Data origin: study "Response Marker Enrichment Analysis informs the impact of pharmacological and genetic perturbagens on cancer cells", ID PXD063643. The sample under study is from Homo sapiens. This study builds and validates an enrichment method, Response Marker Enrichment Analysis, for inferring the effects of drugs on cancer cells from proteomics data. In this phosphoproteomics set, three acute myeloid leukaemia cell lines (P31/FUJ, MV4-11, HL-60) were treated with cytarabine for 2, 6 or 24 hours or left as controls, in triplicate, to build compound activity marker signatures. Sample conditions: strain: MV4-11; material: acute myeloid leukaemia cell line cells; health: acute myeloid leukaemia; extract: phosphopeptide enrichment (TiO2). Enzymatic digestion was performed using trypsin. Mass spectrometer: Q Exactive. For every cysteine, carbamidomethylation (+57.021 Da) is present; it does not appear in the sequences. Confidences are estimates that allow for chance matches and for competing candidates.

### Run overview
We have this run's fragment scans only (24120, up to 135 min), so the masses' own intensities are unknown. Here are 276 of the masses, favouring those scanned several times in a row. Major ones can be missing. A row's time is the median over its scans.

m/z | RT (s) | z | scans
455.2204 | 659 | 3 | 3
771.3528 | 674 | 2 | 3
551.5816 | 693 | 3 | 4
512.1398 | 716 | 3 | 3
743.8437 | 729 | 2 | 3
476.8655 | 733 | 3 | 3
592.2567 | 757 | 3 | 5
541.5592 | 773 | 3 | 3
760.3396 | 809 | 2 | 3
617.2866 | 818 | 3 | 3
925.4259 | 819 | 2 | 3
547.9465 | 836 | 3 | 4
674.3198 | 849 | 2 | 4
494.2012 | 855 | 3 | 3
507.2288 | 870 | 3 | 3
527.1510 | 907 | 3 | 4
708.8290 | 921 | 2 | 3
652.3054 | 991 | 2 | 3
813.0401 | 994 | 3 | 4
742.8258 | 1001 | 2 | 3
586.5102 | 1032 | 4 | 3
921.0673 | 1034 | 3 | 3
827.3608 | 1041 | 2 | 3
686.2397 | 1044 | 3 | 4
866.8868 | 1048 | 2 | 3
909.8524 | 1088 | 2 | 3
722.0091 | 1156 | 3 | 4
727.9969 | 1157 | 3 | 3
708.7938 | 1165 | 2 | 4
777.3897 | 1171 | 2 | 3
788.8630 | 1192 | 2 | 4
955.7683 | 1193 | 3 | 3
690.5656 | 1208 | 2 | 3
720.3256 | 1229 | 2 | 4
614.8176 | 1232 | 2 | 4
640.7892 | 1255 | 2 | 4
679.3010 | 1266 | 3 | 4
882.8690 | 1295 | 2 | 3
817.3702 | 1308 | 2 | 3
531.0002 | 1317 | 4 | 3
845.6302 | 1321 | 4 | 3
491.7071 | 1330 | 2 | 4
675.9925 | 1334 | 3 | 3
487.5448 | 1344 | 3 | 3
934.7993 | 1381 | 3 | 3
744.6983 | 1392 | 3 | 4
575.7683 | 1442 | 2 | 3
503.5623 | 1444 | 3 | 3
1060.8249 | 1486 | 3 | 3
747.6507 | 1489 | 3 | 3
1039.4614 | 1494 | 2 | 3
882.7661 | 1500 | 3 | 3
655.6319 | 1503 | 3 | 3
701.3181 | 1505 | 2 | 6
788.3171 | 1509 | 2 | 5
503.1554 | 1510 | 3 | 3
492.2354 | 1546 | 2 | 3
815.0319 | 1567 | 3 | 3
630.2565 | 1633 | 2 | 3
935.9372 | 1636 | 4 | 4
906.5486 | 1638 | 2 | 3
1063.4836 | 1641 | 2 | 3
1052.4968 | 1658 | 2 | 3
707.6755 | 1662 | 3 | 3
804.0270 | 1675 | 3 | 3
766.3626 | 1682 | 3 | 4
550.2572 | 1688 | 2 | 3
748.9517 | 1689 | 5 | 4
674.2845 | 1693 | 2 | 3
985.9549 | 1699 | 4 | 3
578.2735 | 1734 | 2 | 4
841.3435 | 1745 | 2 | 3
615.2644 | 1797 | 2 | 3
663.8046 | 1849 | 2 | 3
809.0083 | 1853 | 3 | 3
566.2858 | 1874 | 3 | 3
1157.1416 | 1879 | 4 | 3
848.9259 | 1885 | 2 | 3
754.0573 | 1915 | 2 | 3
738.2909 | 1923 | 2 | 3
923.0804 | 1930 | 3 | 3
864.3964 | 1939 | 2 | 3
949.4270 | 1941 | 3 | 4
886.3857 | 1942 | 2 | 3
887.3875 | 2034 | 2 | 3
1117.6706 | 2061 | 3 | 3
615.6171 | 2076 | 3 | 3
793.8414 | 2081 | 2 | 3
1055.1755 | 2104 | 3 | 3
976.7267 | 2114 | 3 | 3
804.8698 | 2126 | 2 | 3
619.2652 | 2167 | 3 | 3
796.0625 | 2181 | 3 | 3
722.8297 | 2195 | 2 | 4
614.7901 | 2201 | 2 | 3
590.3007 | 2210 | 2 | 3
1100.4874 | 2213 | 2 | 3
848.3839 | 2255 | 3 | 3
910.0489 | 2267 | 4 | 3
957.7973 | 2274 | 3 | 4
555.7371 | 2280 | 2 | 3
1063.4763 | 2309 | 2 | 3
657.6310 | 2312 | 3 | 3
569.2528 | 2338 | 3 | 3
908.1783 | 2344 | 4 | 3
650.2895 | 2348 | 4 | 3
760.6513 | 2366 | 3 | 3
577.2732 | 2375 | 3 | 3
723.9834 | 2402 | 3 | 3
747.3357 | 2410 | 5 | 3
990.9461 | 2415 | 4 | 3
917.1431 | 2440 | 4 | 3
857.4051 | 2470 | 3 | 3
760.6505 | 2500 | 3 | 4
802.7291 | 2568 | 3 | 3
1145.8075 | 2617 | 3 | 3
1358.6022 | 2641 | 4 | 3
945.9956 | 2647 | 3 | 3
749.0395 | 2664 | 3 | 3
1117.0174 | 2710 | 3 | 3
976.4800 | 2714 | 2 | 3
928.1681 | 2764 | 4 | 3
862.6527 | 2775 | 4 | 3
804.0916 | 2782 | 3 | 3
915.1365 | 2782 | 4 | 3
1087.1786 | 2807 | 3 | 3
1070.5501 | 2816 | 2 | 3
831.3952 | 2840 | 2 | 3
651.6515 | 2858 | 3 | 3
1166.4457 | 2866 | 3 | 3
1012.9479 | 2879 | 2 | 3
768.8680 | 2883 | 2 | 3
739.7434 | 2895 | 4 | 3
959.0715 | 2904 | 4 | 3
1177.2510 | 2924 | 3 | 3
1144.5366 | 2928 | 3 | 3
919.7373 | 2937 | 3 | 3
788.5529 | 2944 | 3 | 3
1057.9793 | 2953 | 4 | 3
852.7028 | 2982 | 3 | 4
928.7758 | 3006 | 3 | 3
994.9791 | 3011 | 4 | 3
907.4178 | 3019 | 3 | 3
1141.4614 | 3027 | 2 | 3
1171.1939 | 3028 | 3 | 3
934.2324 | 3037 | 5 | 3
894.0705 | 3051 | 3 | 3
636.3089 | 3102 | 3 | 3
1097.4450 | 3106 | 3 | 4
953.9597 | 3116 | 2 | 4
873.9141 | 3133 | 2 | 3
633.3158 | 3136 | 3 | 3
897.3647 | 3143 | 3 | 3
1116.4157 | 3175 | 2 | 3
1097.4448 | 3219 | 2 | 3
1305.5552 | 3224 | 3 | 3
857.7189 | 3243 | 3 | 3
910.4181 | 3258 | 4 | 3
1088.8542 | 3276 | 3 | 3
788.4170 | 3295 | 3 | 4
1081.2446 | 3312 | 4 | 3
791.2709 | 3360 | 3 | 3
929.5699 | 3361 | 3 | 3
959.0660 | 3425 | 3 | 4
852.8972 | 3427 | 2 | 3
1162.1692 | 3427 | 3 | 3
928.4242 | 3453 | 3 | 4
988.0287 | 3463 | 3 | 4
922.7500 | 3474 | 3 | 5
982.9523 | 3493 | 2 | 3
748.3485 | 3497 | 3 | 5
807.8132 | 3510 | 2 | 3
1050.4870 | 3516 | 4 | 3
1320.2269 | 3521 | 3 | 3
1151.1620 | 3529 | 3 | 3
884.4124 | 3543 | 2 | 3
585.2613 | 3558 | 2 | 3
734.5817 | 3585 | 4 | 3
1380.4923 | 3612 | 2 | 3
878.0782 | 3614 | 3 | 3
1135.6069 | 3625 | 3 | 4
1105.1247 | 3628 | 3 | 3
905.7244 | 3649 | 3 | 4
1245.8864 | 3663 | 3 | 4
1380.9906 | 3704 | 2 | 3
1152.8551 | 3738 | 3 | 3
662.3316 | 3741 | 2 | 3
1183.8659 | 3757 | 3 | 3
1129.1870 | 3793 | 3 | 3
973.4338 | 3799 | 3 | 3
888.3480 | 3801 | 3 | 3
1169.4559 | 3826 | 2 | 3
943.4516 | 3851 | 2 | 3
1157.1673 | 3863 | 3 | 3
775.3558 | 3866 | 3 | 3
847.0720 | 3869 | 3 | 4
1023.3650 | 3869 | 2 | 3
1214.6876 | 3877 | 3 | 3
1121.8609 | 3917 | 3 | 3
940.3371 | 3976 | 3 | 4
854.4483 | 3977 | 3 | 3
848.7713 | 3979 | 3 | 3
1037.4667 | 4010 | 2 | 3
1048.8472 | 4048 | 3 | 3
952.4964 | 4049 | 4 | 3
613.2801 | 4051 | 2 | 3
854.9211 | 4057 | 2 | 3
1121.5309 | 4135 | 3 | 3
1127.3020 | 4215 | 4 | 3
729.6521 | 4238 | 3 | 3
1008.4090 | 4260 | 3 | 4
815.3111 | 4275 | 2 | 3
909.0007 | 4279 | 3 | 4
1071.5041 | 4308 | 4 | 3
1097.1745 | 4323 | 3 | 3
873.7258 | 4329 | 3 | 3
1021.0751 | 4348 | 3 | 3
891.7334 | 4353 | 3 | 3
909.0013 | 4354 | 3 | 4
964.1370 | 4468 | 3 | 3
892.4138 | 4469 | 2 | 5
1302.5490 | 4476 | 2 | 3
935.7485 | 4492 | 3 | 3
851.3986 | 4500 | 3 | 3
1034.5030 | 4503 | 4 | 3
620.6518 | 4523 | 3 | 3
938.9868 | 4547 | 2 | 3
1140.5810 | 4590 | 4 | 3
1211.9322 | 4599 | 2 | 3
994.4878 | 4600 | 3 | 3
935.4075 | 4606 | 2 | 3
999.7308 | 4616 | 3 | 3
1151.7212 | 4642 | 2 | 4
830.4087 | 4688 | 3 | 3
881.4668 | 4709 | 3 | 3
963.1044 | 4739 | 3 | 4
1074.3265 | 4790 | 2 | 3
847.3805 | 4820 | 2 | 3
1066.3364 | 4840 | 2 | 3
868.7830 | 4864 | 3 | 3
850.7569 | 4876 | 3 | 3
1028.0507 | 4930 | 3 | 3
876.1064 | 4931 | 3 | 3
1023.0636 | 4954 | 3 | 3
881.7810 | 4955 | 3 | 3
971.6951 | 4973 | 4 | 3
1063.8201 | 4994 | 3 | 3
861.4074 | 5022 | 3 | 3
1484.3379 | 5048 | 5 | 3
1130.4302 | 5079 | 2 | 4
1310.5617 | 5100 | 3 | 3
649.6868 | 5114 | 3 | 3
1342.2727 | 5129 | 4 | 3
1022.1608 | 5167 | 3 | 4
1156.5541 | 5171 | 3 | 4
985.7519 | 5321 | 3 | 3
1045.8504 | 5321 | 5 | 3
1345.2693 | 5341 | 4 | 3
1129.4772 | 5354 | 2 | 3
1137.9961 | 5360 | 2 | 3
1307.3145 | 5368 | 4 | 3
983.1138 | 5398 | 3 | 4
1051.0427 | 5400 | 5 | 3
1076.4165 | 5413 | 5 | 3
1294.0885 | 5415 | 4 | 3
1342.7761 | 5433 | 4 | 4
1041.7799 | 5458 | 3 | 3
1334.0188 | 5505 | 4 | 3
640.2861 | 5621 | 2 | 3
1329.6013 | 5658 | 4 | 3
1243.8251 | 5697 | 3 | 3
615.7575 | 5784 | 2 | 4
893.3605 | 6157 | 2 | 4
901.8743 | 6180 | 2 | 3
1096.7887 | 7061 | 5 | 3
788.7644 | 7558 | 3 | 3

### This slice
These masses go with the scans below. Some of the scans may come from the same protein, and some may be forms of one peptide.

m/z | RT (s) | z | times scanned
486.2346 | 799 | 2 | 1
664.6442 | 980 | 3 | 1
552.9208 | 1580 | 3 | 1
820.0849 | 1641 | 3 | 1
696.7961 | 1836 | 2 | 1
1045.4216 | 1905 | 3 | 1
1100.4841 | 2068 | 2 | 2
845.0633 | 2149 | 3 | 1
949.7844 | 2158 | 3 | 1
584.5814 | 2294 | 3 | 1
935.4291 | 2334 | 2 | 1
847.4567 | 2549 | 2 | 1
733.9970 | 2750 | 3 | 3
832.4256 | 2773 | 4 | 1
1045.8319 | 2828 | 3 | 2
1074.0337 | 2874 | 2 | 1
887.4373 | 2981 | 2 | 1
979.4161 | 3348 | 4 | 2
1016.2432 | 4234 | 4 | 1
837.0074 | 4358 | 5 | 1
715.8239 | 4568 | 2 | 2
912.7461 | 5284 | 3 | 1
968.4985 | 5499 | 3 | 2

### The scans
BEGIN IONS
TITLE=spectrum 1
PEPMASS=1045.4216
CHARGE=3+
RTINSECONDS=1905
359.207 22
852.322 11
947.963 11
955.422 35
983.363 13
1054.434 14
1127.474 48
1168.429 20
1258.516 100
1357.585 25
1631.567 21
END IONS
Interpretation: RTS(ph)PSDGAMANYESTEVMGDGESAHDSPR
Confidence: moderate
Runners-up: RTSPS(ph)DGAMANYESTEVMGDGESAHDSPR - very weak; RT(ph)SPSDGAMANYESTEVMGDGESAHDSPR - very weak
The doubt is over which residue is modified.
Fragment matches, taking the likeliest candidate: 359.207 y3, 852.322 b8, 955.422 y9, 983.363 b9, 1127.474 y11, 1168.429 b11, 1258.516 y12, 1357.585 y13

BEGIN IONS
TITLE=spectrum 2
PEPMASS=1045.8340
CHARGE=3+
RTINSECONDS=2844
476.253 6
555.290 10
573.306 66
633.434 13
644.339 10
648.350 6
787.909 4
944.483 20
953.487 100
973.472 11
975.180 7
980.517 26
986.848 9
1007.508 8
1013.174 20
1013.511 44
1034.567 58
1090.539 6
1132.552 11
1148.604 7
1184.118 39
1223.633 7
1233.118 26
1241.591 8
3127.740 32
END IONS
Interpretation: KQELANSSDATLPDRPLS(ph)PPLT(ph)APPTMK
Confidence: weak
Fragment matches: 476.253 y4, 555.290 y5-H2O, 573.306 y5, 644.339 y6, 953.487 b18-H3PO4^2, 973.472 b9, 1013.174 prec-H3PO4^3, 1013.511 prec-H3PO4^3 M+1, 1034.567 y10-H3PO4, 1090.539 b20-H2O^2, 1132.552 y10, 1233.118 b23-H3PO4^2, 1241.591 b12-NH3

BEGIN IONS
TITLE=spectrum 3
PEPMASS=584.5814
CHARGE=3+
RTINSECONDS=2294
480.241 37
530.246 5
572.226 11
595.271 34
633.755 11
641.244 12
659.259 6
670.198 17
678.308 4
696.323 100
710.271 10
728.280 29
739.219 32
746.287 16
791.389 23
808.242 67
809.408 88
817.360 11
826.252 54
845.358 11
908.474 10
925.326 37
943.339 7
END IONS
Interpretation: RES(ph)CGSSVLTDFEGK
Confidence: very strong
Fragment matches: 480.241 y4, 530.246 b10-H3PO4^2, 572.226 b5-H3PO4, 595.271 y5, 659.259 b6-H3PO4, 670.198 b5, 678.308 y6-H2O, 696.323 y6, 710.271 b12^2, 739.219 b6-H2O, 746.287 b7-H3PO4, 791.389 y7-H2O, 809.408 y7, 826.252 b7-H2O, 845.358 b8-H3PO4, 908.474 y8, 925.326 b8-H2O, 943.339 b8

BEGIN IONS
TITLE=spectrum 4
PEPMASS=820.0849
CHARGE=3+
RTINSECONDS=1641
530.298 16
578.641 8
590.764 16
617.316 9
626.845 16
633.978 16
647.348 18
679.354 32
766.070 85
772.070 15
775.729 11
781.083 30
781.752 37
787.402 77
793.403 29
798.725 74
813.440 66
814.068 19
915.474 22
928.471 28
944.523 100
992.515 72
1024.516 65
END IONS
Interpretation: QSQQPMKPIS(ph)PVKDPVSPASQK as its M+1 isotope
Confidence: strong
Fragment matches: 530.298 y5, 617.316 y6, 626.845 y12^2, 813.440 y8, 814.068 prec-NH3^3, 915.474 b17-H3PO4^2, 928.471 y9, 944.523 y18-H3PO4^2

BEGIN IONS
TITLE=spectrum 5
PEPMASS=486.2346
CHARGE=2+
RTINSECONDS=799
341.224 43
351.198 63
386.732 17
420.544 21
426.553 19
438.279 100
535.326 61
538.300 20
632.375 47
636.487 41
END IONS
Interpretation: TAS(ph)PPPPPK
Confidence: strong
Runners-up: T(ph)ASPPPPPK - very weak
The doubt is over which residue is modified.
Fragment matches, taking the likeliest candidate: 341.224 y3, 351.198 y7-H3PO4^2, 438.279 y4, 535.326 y5, 632.375 y6

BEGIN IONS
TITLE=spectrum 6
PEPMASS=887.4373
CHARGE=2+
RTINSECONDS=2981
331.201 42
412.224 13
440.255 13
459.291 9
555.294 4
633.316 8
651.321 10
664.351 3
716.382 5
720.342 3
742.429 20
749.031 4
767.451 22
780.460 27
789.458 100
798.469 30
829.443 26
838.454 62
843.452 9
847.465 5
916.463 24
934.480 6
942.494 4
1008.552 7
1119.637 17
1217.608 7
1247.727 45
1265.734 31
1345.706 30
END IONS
Interpretation: RTS(ph)IIS(ph)LTPWKPSK
Confidence: very weak
Runners-up: RTS(ph)IISLT(ph)PWKPSK - very weak; RT(ph)SIIS(ph)LTPWKPSK - very weak; RT(ph)SIISLT(ph)PWKPSK - very weak
The doubt is over which residue is modified.
Fragment matches, taking the likeliest candidate: 331.201 y3, 440.255 b4-H3PO4, 459.291 y4, 633.316 b5-H2O, 651.321 b5, 720.342 b6-H3PO4, 742.429 y6, 838.454 prec-H3PO4^2, 934.480 b8-H3PO4, 1217.608 b10-H3PO4, 1345.706 b11-H3PO4

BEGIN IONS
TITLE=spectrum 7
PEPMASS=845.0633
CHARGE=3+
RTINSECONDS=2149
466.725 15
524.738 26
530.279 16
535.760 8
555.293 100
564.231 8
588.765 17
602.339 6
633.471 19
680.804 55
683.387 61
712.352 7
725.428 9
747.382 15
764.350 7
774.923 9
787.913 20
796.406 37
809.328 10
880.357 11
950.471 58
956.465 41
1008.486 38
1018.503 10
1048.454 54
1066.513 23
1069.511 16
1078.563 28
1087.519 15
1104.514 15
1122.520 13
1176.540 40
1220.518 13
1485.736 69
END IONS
Interpretation: KLCQPQSTGSLLGDPAASS(ph)PPGER
Confidence: moderate
Runners-up: KLCQPQSTGSLLGDPAAS(ph)SPPGER - very weak
The doubt is over which residue is modified.
Fragment matches, taking the likeliest candidate: 524.738 y10^2, 530.279 b4, 535.760 b10-NH3^2, 555.293 y5, 809.328 y7, 880.357 y8, 950.471 y10-H3PO4, 1048.454 y10, 1066.513 b22-H3PO4^2, 1069.511 b10-H2O, 1087.519 b10, 1122.520 y12-H3PO4, 1220.518 y12, 1485.736 b14

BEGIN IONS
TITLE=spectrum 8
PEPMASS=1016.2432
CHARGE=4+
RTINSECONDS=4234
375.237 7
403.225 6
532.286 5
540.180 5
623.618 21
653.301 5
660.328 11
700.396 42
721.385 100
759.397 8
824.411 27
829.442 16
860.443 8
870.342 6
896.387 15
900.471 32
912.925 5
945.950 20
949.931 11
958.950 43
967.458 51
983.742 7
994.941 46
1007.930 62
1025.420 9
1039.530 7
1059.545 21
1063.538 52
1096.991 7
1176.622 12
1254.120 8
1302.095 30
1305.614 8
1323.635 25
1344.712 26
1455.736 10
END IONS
Interpretation: ADSHEGEVAEGKLPS(ph)PPGPQELLDSPPALYAEPLDSLR
Confidence: weak
Runners-up: ADSHEGEVAEGKLPSPPGPQELLDS(ph)PPALYAEPLDSLR - very weak
The doubt is over which residue is modified.
Fragment matches, taking the likeliest candidate: 375.237 y3, 653.301 b13-H2O^2, 700.396 y6, 721.385 y13^2, 829.442 y7, 896.387 b9, 900.471 y8, 1025.420 b10, 1063.538 y9, 1096.991 b21^2, 1176.622 y10, 1302.095 b25-H2O^2, 1305.614 b13-H2O, 1323.635 b13, 1344.712 y12

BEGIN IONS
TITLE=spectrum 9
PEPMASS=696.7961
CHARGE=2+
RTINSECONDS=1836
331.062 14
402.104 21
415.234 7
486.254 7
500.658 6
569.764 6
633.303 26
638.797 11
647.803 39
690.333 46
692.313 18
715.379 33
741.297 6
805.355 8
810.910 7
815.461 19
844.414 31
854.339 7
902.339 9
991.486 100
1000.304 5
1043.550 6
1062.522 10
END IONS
Interpretation: SY(ph)AFETQANPGK
Confidence: moderate
Runners-up: S(ph)YAFETQANPGK - very weak
The doubt is over which residue is modified.
Fragment matches, taking the likeliest candidate: 402.104 b3, 415.234 y4, 647.803 prec-H3PO4^2, 715.379 y7, 844.414 y8, 991.486 y9, 1062.522 y10

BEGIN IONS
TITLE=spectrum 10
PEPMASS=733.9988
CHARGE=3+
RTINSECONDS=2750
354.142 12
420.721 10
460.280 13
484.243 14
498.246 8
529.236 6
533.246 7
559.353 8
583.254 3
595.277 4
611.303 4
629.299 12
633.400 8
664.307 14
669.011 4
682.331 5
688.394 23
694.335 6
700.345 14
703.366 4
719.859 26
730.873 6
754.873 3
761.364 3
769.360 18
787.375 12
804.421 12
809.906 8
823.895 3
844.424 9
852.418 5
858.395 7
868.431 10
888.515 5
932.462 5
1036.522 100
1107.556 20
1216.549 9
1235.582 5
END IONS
Interpretation: SQATSPGQTN(deam)GDS(ph)SLEVLATR
Confidence: moderate
Runners-up: HTFSGVASVESSS(ph)GEAFHVGK - very weak; SQATSPGQTNGDS(ph)SLEVLATR as its M+1 isotope - very weak
Fragment matches, taking the likeliest candidate: 460.280 y4, 559.353 y5, 629.299 b7, 688.394 y6, 858.395 b9, 888.515 y8

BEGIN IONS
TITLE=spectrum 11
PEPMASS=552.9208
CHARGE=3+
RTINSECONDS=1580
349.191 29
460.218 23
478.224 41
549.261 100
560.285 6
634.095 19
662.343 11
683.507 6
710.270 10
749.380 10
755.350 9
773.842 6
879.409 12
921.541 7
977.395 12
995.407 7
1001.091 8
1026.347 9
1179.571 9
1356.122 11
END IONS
Interpretation: GDS(ph)LKEPTSIAESSR
Confidence: strong
Fragment matches: 460.218 y4-H2O, 478.224 y4, 549.261 y5, 662.343 y6, 710.270 b6, 749.380 y7, 977.395 b9-H2O, 995.407 b9

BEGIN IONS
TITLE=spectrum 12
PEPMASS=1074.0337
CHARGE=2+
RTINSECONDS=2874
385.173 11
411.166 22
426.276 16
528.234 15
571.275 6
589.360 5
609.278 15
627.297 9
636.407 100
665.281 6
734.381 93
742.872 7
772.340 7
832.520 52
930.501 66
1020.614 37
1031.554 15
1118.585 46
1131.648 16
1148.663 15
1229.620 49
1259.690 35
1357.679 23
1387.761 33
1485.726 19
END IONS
Interpretation: ELSESVQQQSTPVPLIS(ph)PK
Confidence: strong
Fragment matches: 411.166 y3, 426.276 y4-H3PO4, 528.234 b5-H2O, 627.297 b6-H2O, 636.407 y6-H3PO4, 734.381 y6, 742.872 y13-H2O^2, 832.520 y8-H3PO4, 930.501 y8, 1020.614 y10-H3PO4, 1031.554 y9, 1118.585 y10, 1148.663 y11-H3PO4, 1229.620 y11-NH3, 1357.679 y12-NH3, 1485.726 y13-NH3

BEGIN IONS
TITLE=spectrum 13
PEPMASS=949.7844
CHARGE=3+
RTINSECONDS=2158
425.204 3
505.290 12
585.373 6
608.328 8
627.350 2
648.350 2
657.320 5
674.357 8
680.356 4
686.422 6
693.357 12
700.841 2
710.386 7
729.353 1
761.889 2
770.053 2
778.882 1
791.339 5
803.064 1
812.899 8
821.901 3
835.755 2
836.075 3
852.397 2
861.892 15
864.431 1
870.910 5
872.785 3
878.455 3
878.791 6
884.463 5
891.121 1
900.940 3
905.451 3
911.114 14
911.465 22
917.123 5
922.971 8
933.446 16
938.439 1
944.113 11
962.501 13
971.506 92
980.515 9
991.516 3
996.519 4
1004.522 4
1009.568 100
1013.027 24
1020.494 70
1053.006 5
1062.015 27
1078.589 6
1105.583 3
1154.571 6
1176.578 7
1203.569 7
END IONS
Interpretation: QDVVGKT(ph)PPSTTVGSHS(ph)PPETPVLTR
Confidence: very strong
Fragment matches: 425.204 b4-NH3, 505.290 y9^2, 585.373 y5, 608.328 y11-H3PO4^2, 627.350 b6, 657.320 y11^2, 680.356 y13-H3PO4^2, 686.422 y6, 700.841 y12^2, 710.386 b7-H3PO4, 729.353 y13^2, 778.882 y14^2, 791.339 b7-NH3, 870.910 b17-H3PO4^2, 917.123 prec-H3PO4^3, 922.971 y18-H3PO4^2, 944.113 prec-NH3^3, 971.506 y19-H3PO4^2, 991.516 b10-H3PO4, 1009.568 y9, 1020.494 y19^2, 1062.015 y20-H3PO4^2, 1078.589 y10-H3PO4, 1154.571 y22-H3PO4^2, 1176.578 y10, 1203.569 y22^2

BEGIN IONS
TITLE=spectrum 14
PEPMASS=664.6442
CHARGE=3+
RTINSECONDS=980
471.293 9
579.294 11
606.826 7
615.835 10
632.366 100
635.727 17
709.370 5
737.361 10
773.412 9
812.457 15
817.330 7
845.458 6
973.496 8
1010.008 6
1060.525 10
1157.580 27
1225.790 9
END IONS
Interpretation: S(ph)RSSHSLPSEASSQPQVK
Confidence: very weak
Runners-up: SRSS(ph)HSLPSEASSQPQVK - very weak; SRS(ph)SHSLPSEASSQPQVK - very weak; SRSSHS(ph)LPSEASSQPQVK - very weak
The doubt is over which residue is modified.
Fragment matches, taking the likeliest candidate: 471.293 y4, 579.294 y11^2, 773.412 y7, 817.330 b7-H2O, 973.496 y9, 1060.525 y10, 1157.580 y11

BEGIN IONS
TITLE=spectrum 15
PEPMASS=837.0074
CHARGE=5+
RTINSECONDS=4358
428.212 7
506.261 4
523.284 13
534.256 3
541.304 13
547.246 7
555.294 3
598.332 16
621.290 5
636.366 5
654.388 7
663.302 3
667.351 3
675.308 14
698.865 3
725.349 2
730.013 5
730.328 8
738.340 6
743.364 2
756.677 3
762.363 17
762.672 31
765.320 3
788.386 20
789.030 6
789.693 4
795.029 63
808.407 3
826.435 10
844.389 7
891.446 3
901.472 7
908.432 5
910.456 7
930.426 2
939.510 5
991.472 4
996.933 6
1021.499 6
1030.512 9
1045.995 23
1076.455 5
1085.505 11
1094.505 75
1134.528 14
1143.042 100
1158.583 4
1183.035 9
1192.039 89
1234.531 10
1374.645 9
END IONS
Interpretation: EALNIIGDISTSTVSTPVPPPVDDTWLQSASSHS(ph)PTPQR
Confidence: strong
Fragment matches: 428.212 b4, 506.261 int PPPVD, 523.284 b5-H2O, 541.304 b5, 598.332 y5, 621.290 int PPPVDD, 636.366 b6-H2O, 654.388 b6, 667.351 y6-H3PO4, 730.328 y19^3, 738.340 y13^2, 762.672 y20^3, 765.320 y6, 795.029 y21^3, 808.407 b8-H2O, 826.435 b8, 891.446 y8-H3PO4, 930.426 y16-H2O^2, 939.510 b9, 996.933 y17^2, 1045.995 y19-H3PO4^2, 1076.455 y9, 1094.505 y20-H3PO4^2, 1134.528 y20-H2O^2, 1143.042 y21-H3PO4^2, 1183.035 y21-H2O^2, 1192.039 y21^2, 1234.531 y11

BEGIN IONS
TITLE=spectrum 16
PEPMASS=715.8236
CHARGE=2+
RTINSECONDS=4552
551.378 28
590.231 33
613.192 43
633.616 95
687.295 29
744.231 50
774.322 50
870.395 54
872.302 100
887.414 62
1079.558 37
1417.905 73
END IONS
Interpretation: S(ph)PSFNMQLISQV
Confidence: moderate
Runners-up: SPS(ph)FNMQLISQV - very weak
The doubt is over which residue is modified.
Fragment matches, taking the likeliest candidate: 613.192 b5, 744.231 b6, 774.322 b7-H3PO4, 872.302 b7, 887.414 b8-H3PO4, 1079.558 y9

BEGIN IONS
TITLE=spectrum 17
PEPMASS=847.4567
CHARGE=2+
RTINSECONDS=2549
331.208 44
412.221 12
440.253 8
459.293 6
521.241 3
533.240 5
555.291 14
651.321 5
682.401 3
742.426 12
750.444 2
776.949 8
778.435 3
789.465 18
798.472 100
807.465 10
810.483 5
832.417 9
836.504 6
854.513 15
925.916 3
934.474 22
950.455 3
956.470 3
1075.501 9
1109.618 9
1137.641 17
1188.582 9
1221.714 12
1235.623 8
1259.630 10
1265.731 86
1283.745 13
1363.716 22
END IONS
Interpretation: RTS(ph)IISLTPWKPSK
Confidence: moderate
Runners-up: RT(ph)SIISLTPWKPSK - very weak
The doubt is over which residue is modified.
Fragment matches, taking the likeliest candidate: 459.293 y4, 651.321 b5, 742.426 y6, 798.472 prec-H3PO4^2, 854.513 b8-H3PO4, 934.474 b8-H2O, 1137.641 b10-H3PO4, 1235.623 b10, 1265.731 b11-H3PO4, 1363.716 b11

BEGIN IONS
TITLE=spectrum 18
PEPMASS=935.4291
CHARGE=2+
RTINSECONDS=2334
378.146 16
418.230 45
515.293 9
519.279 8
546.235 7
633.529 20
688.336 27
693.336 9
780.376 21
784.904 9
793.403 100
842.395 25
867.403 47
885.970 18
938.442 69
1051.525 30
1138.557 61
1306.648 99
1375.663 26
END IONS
Interpretation: DAPIS(ph)PASIASSSSTPSSK
Confidence: very strong
Fragment matches: 418.230 y4, 519.279 y5, 546.235 int PIS(ph)PA, 688.336 y15-H3PO4^2, 693.336 y7, 780.376 y8, 793.403 y17-H3PO4^2, 842.395 y17^2, 867.403 y9, 938.442 y10, 1051.525 y11, 1138.557 y12, 1306.648 y14, 1375.663 y15-H3PO4

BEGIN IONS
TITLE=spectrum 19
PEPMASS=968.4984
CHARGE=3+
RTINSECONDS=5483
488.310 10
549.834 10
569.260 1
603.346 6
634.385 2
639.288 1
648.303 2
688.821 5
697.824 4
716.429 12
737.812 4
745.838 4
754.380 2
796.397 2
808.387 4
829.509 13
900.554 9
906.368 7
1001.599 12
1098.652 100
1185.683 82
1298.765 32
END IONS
Interpretation: VEEAS(ph)PGRPSSVDTLLSPTALIDSILR
Confidence: strong
Fragment matches: 549.834 y10^2, 603.346 y5, 697.824 b14-H3PO4^2, 716.429 y6, 737.812 b14-H2O^2, 808.387 b8-H3PO4, 829.509 y7, 900.554 y8, 906.368 b8, 1001.599 y9, 1098.652 y10, 1185.683 y11, 1298.765 y12

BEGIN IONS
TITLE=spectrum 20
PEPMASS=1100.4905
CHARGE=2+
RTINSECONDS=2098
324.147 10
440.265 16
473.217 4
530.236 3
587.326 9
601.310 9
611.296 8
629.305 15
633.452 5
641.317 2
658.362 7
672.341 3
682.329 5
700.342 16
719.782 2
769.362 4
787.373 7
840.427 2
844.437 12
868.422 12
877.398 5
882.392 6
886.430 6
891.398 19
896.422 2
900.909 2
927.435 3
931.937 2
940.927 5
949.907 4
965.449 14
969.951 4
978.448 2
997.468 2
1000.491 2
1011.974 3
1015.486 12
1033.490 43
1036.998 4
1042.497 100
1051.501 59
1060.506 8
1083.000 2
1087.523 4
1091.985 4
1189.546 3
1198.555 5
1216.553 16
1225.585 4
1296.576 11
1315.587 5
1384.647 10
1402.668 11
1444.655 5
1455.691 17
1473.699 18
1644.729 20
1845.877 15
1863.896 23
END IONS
Interpretation: HTFSGVASVESSS(ph)GEAFHVGK
Confidence: moderate
Runners-up: HTFSGVASVES(ph)SSGEAFHVGK - very weak; HTFSGVASVESS(ph)SGEAFHVGK - very weak
The doubt is over which residue is modified.
Fragment matches, taking the likeliest candidate: 440.265 y4, 473.217 b4, 530.236 b5, 587.326 y5, 601.310 a6, 611.296 b6-H2O, 629.305 b6, 658.362 y6, 682.329 b7-H2O, 700.342 b7, 769.362 b8-H2O, 787.373 b8, 844.437 y8, 868.422 b9-H2O, 886.430 b9, 978.448 b20-H3PO4^2, 997.468 b10-H2O, 1000.491 y10-H3PO4, 1015.486 b10, 1051.501 prec-H3PO4^2, 1087.523 y11-H3PO4, 1091.985 prec-NH3^2, 1189.546 b12, 1216.553 y12-H3PO4, 1315.587 b14-H3PO4, 1402.668 y14-H3PO4, 1444.655 b15-H3PO4, 1473.699 y15-H3PO4, 1863.896 y19-H3PO4

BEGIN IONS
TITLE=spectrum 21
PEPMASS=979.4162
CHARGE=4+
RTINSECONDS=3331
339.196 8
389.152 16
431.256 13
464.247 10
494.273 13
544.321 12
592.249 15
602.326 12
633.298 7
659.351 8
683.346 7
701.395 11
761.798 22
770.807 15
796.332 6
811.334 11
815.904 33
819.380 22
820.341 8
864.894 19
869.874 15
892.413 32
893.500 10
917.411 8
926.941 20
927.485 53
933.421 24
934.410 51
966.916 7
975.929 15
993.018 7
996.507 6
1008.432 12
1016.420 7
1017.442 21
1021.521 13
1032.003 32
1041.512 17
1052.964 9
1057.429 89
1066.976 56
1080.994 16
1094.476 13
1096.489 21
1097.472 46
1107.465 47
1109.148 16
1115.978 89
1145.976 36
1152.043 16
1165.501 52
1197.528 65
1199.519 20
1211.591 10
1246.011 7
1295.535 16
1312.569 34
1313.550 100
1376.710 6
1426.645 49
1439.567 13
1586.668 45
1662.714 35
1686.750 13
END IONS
Interpretation: AKS(ph)PQPPVEEEDEHFDDTVVCLDTYNCDLHFK
Confidence: strong
Fragment matches: 389.152 int CLD, 494.273 b5-H3PO4, 544.321 y4, 592.249 b5, 659.351 y5, 819.380 y6, 892.413 y14^2, 933.421 y7, 934.410 y15-NH3^2, 966.916 b17-H3PO4^2, 1017.442 b18-H3PO4^2, 1057.429 b18-H2O^2, 1066.976 b19-H3PO4^2, 1096.489 y8, 1107.465 b19-NH3^2, 1115.978 b19^2, 1165.501 b20^2, 1197.528 y9, 1295.535 y10-NH3, 1312.569 y10, 1313.550 y21-NH3^2

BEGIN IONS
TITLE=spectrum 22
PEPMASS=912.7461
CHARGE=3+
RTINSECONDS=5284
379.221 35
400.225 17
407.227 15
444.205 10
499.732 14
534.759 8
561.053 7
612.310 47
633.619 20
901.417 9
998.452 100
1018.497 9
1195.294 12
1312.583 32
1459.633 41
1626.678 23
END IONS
Interpretation: (pyro)-QIS(ph)ISEPQAFLFGQEPSSDPDGAPR
Confidence: weak
Runners-up: (pyro)-QISIS(ph)EPQAFLFGQEPSSDPDGAPR - very weak
The doubt is over which residue is modified.
Fragment matches, taking the likeliest candidate: 400.225 y4, 407.227 b4-H3PO4, 499.732 y10^2, 612.310 y6, 901.417 y9, 998.452 y10, 1312.583 y13, 1459.633 y14

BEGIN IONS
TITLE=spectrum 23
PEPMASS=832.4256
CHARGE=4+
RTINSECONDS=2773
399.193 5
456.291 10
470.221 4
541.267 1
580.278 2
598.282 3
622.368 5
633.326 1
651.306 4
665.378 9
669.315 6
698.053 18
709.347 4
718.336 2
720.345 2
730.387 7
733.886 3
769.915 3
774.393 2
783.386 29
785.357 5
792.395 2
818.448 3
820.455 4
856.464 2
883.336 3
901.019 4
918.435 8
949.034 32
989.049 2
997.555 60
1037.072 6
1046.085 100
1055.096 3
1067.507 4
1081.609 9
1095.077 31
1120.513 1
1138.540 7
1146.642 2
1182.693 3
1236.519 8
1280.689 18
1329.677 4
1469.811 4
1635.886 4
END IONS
Interpretation: ESAAPAAAPTAEAPPPSVVTRPEPQALPS(ph)PAIR
Confidence: strong
Fragment matches: 456.291 y4, 470.221 int PTAEA, 580.278 b7-H2O, 598.282 b7, 622.368 y6-H3PO4, 633.326 y17^3, 651.306 b8-H2O, 669.315 b8, 720.345 y6, 730.387 y20^3, 856.464 y15^2, 949.034 y18-H3PO4^2, 997.555 y19-H3PO4^2, 1046.085 y20-H3PO4^2, 1067.507 b12, 1081.609 y21-H3PO4^2, 1095.077 y20^2, 1120.513 b13-H2O, 1138.540 b13, 1280.689 y25-H3PO4^2, 1329.677 y25^2

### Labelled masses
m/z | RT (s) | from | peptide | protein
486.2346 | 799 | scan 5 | TAS(ph)PPPPPK (site uncertain) | SRRM1
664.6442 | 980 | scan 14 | S(ph)RSSHSLPSEASSQPQVK (site uncertain) | SYNJ1
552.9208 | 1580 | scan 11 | GDS(ph)LKEPTSIAESSR | ZDHHC5
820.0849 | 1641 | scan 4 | QSQQPMKPIS(ph)PVKDPVSPASQK as its M+1 isotope | TP53BP1
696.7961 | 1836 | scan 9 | SY(ph)AFETQANPGK (site uncertain) | ARHGAP30
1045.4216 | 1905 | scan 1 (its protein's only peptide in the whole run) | RTS(ph)PSDGAMANYESTEVMGDGESAHDSPR (site uncertain) | GAPVD1 (or a close relative) (rests on one peptide)
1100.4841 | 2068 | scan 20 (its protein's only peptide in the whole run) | HTFSGVASVESSS(ph)GEAFHVGK (site uncertain) | AHSG of Bos taurus, a contaminant (rests on one peptide)
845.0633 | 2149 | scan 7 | KLCQPQSTGSLLGDPAASS(ph)PPGER (site uncertain) | ELL
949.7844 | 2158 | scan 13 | QDVVGKT(ph)PPSTTVGSHS(ph)PPETPVLTR | ZMYND8
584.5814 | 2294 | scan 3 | RES(ph)CGSSVLTDFEGK | ZNF185 (or a close relative)
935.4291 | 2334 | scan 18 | DAPIS(ph)PASIASSSSTPSSK | TLE4
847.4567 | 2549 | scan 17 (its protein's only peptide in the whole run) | RTS(ph)IISLTPWKPSK (site uncertain) | EVI2B (rests on one peptide)
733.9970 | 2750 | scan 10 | SQATSPGQTN(deam)GDS(ph)SLEVLATR (uncertain) | PDLIM2, if the peptide is right
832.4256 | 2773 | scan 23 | ESAAPAAAPTAEAPPPSVVTRPEPQALPS(ph)PAIR | DDX17
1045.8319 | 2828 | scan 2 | KQELANSSDATLPDRPLS(ph)PPLT(ph)APPTMK (uncertain) | RAP1GAP2, if the peptide is right
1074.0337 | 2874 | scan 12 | ELSESVQQQSTPVPLIS(ph)PK | ZMYND8
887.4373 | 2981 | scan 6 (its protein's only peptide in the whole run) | RTS(ph)IIS(ph)LTPWKPSK (site uncertain) | EVI2B (rests on one peptide)
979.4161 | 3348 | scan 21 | AKS(ph)PQPPVEEEDEHFDDTVVCLDTYNCDLHFK | HNRNPU
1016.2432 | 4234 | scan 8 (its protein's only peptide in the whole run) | ADSHEGEVAEGKLPS(ph)PPGPQELLDSPPALYAEPLDSLR (site uncertain) | DOK1 (rests on one peptide)
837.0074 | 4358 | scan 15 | EALNIIGDISTSTVSTPVPPPVDDTWLQSASSHS(ph)PTPQR | DNM2
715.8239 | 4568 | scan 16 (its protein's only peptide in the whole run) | S(ph)PSFNMQLISQV (site uncertain) | HYCC2 (rests on one peptide)
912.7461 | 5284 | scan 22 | (pyro)-QIS(ph)ISEPQAFLFGQEPSSDPDGAPR (site uncertain) | RAB44
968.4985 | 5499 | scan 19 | VEEAS(ph)PGRPSSVDTLLSPTALIDSILR | HSF1

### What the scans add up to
- Scans 12 and 13: 2 peptides of MYND-type zinc finger-containing chromatin reader ZMYND8 (ZMYND8, Q9ULU4). These scans cover residues 531-549 and 740-765 of its 1186 residues.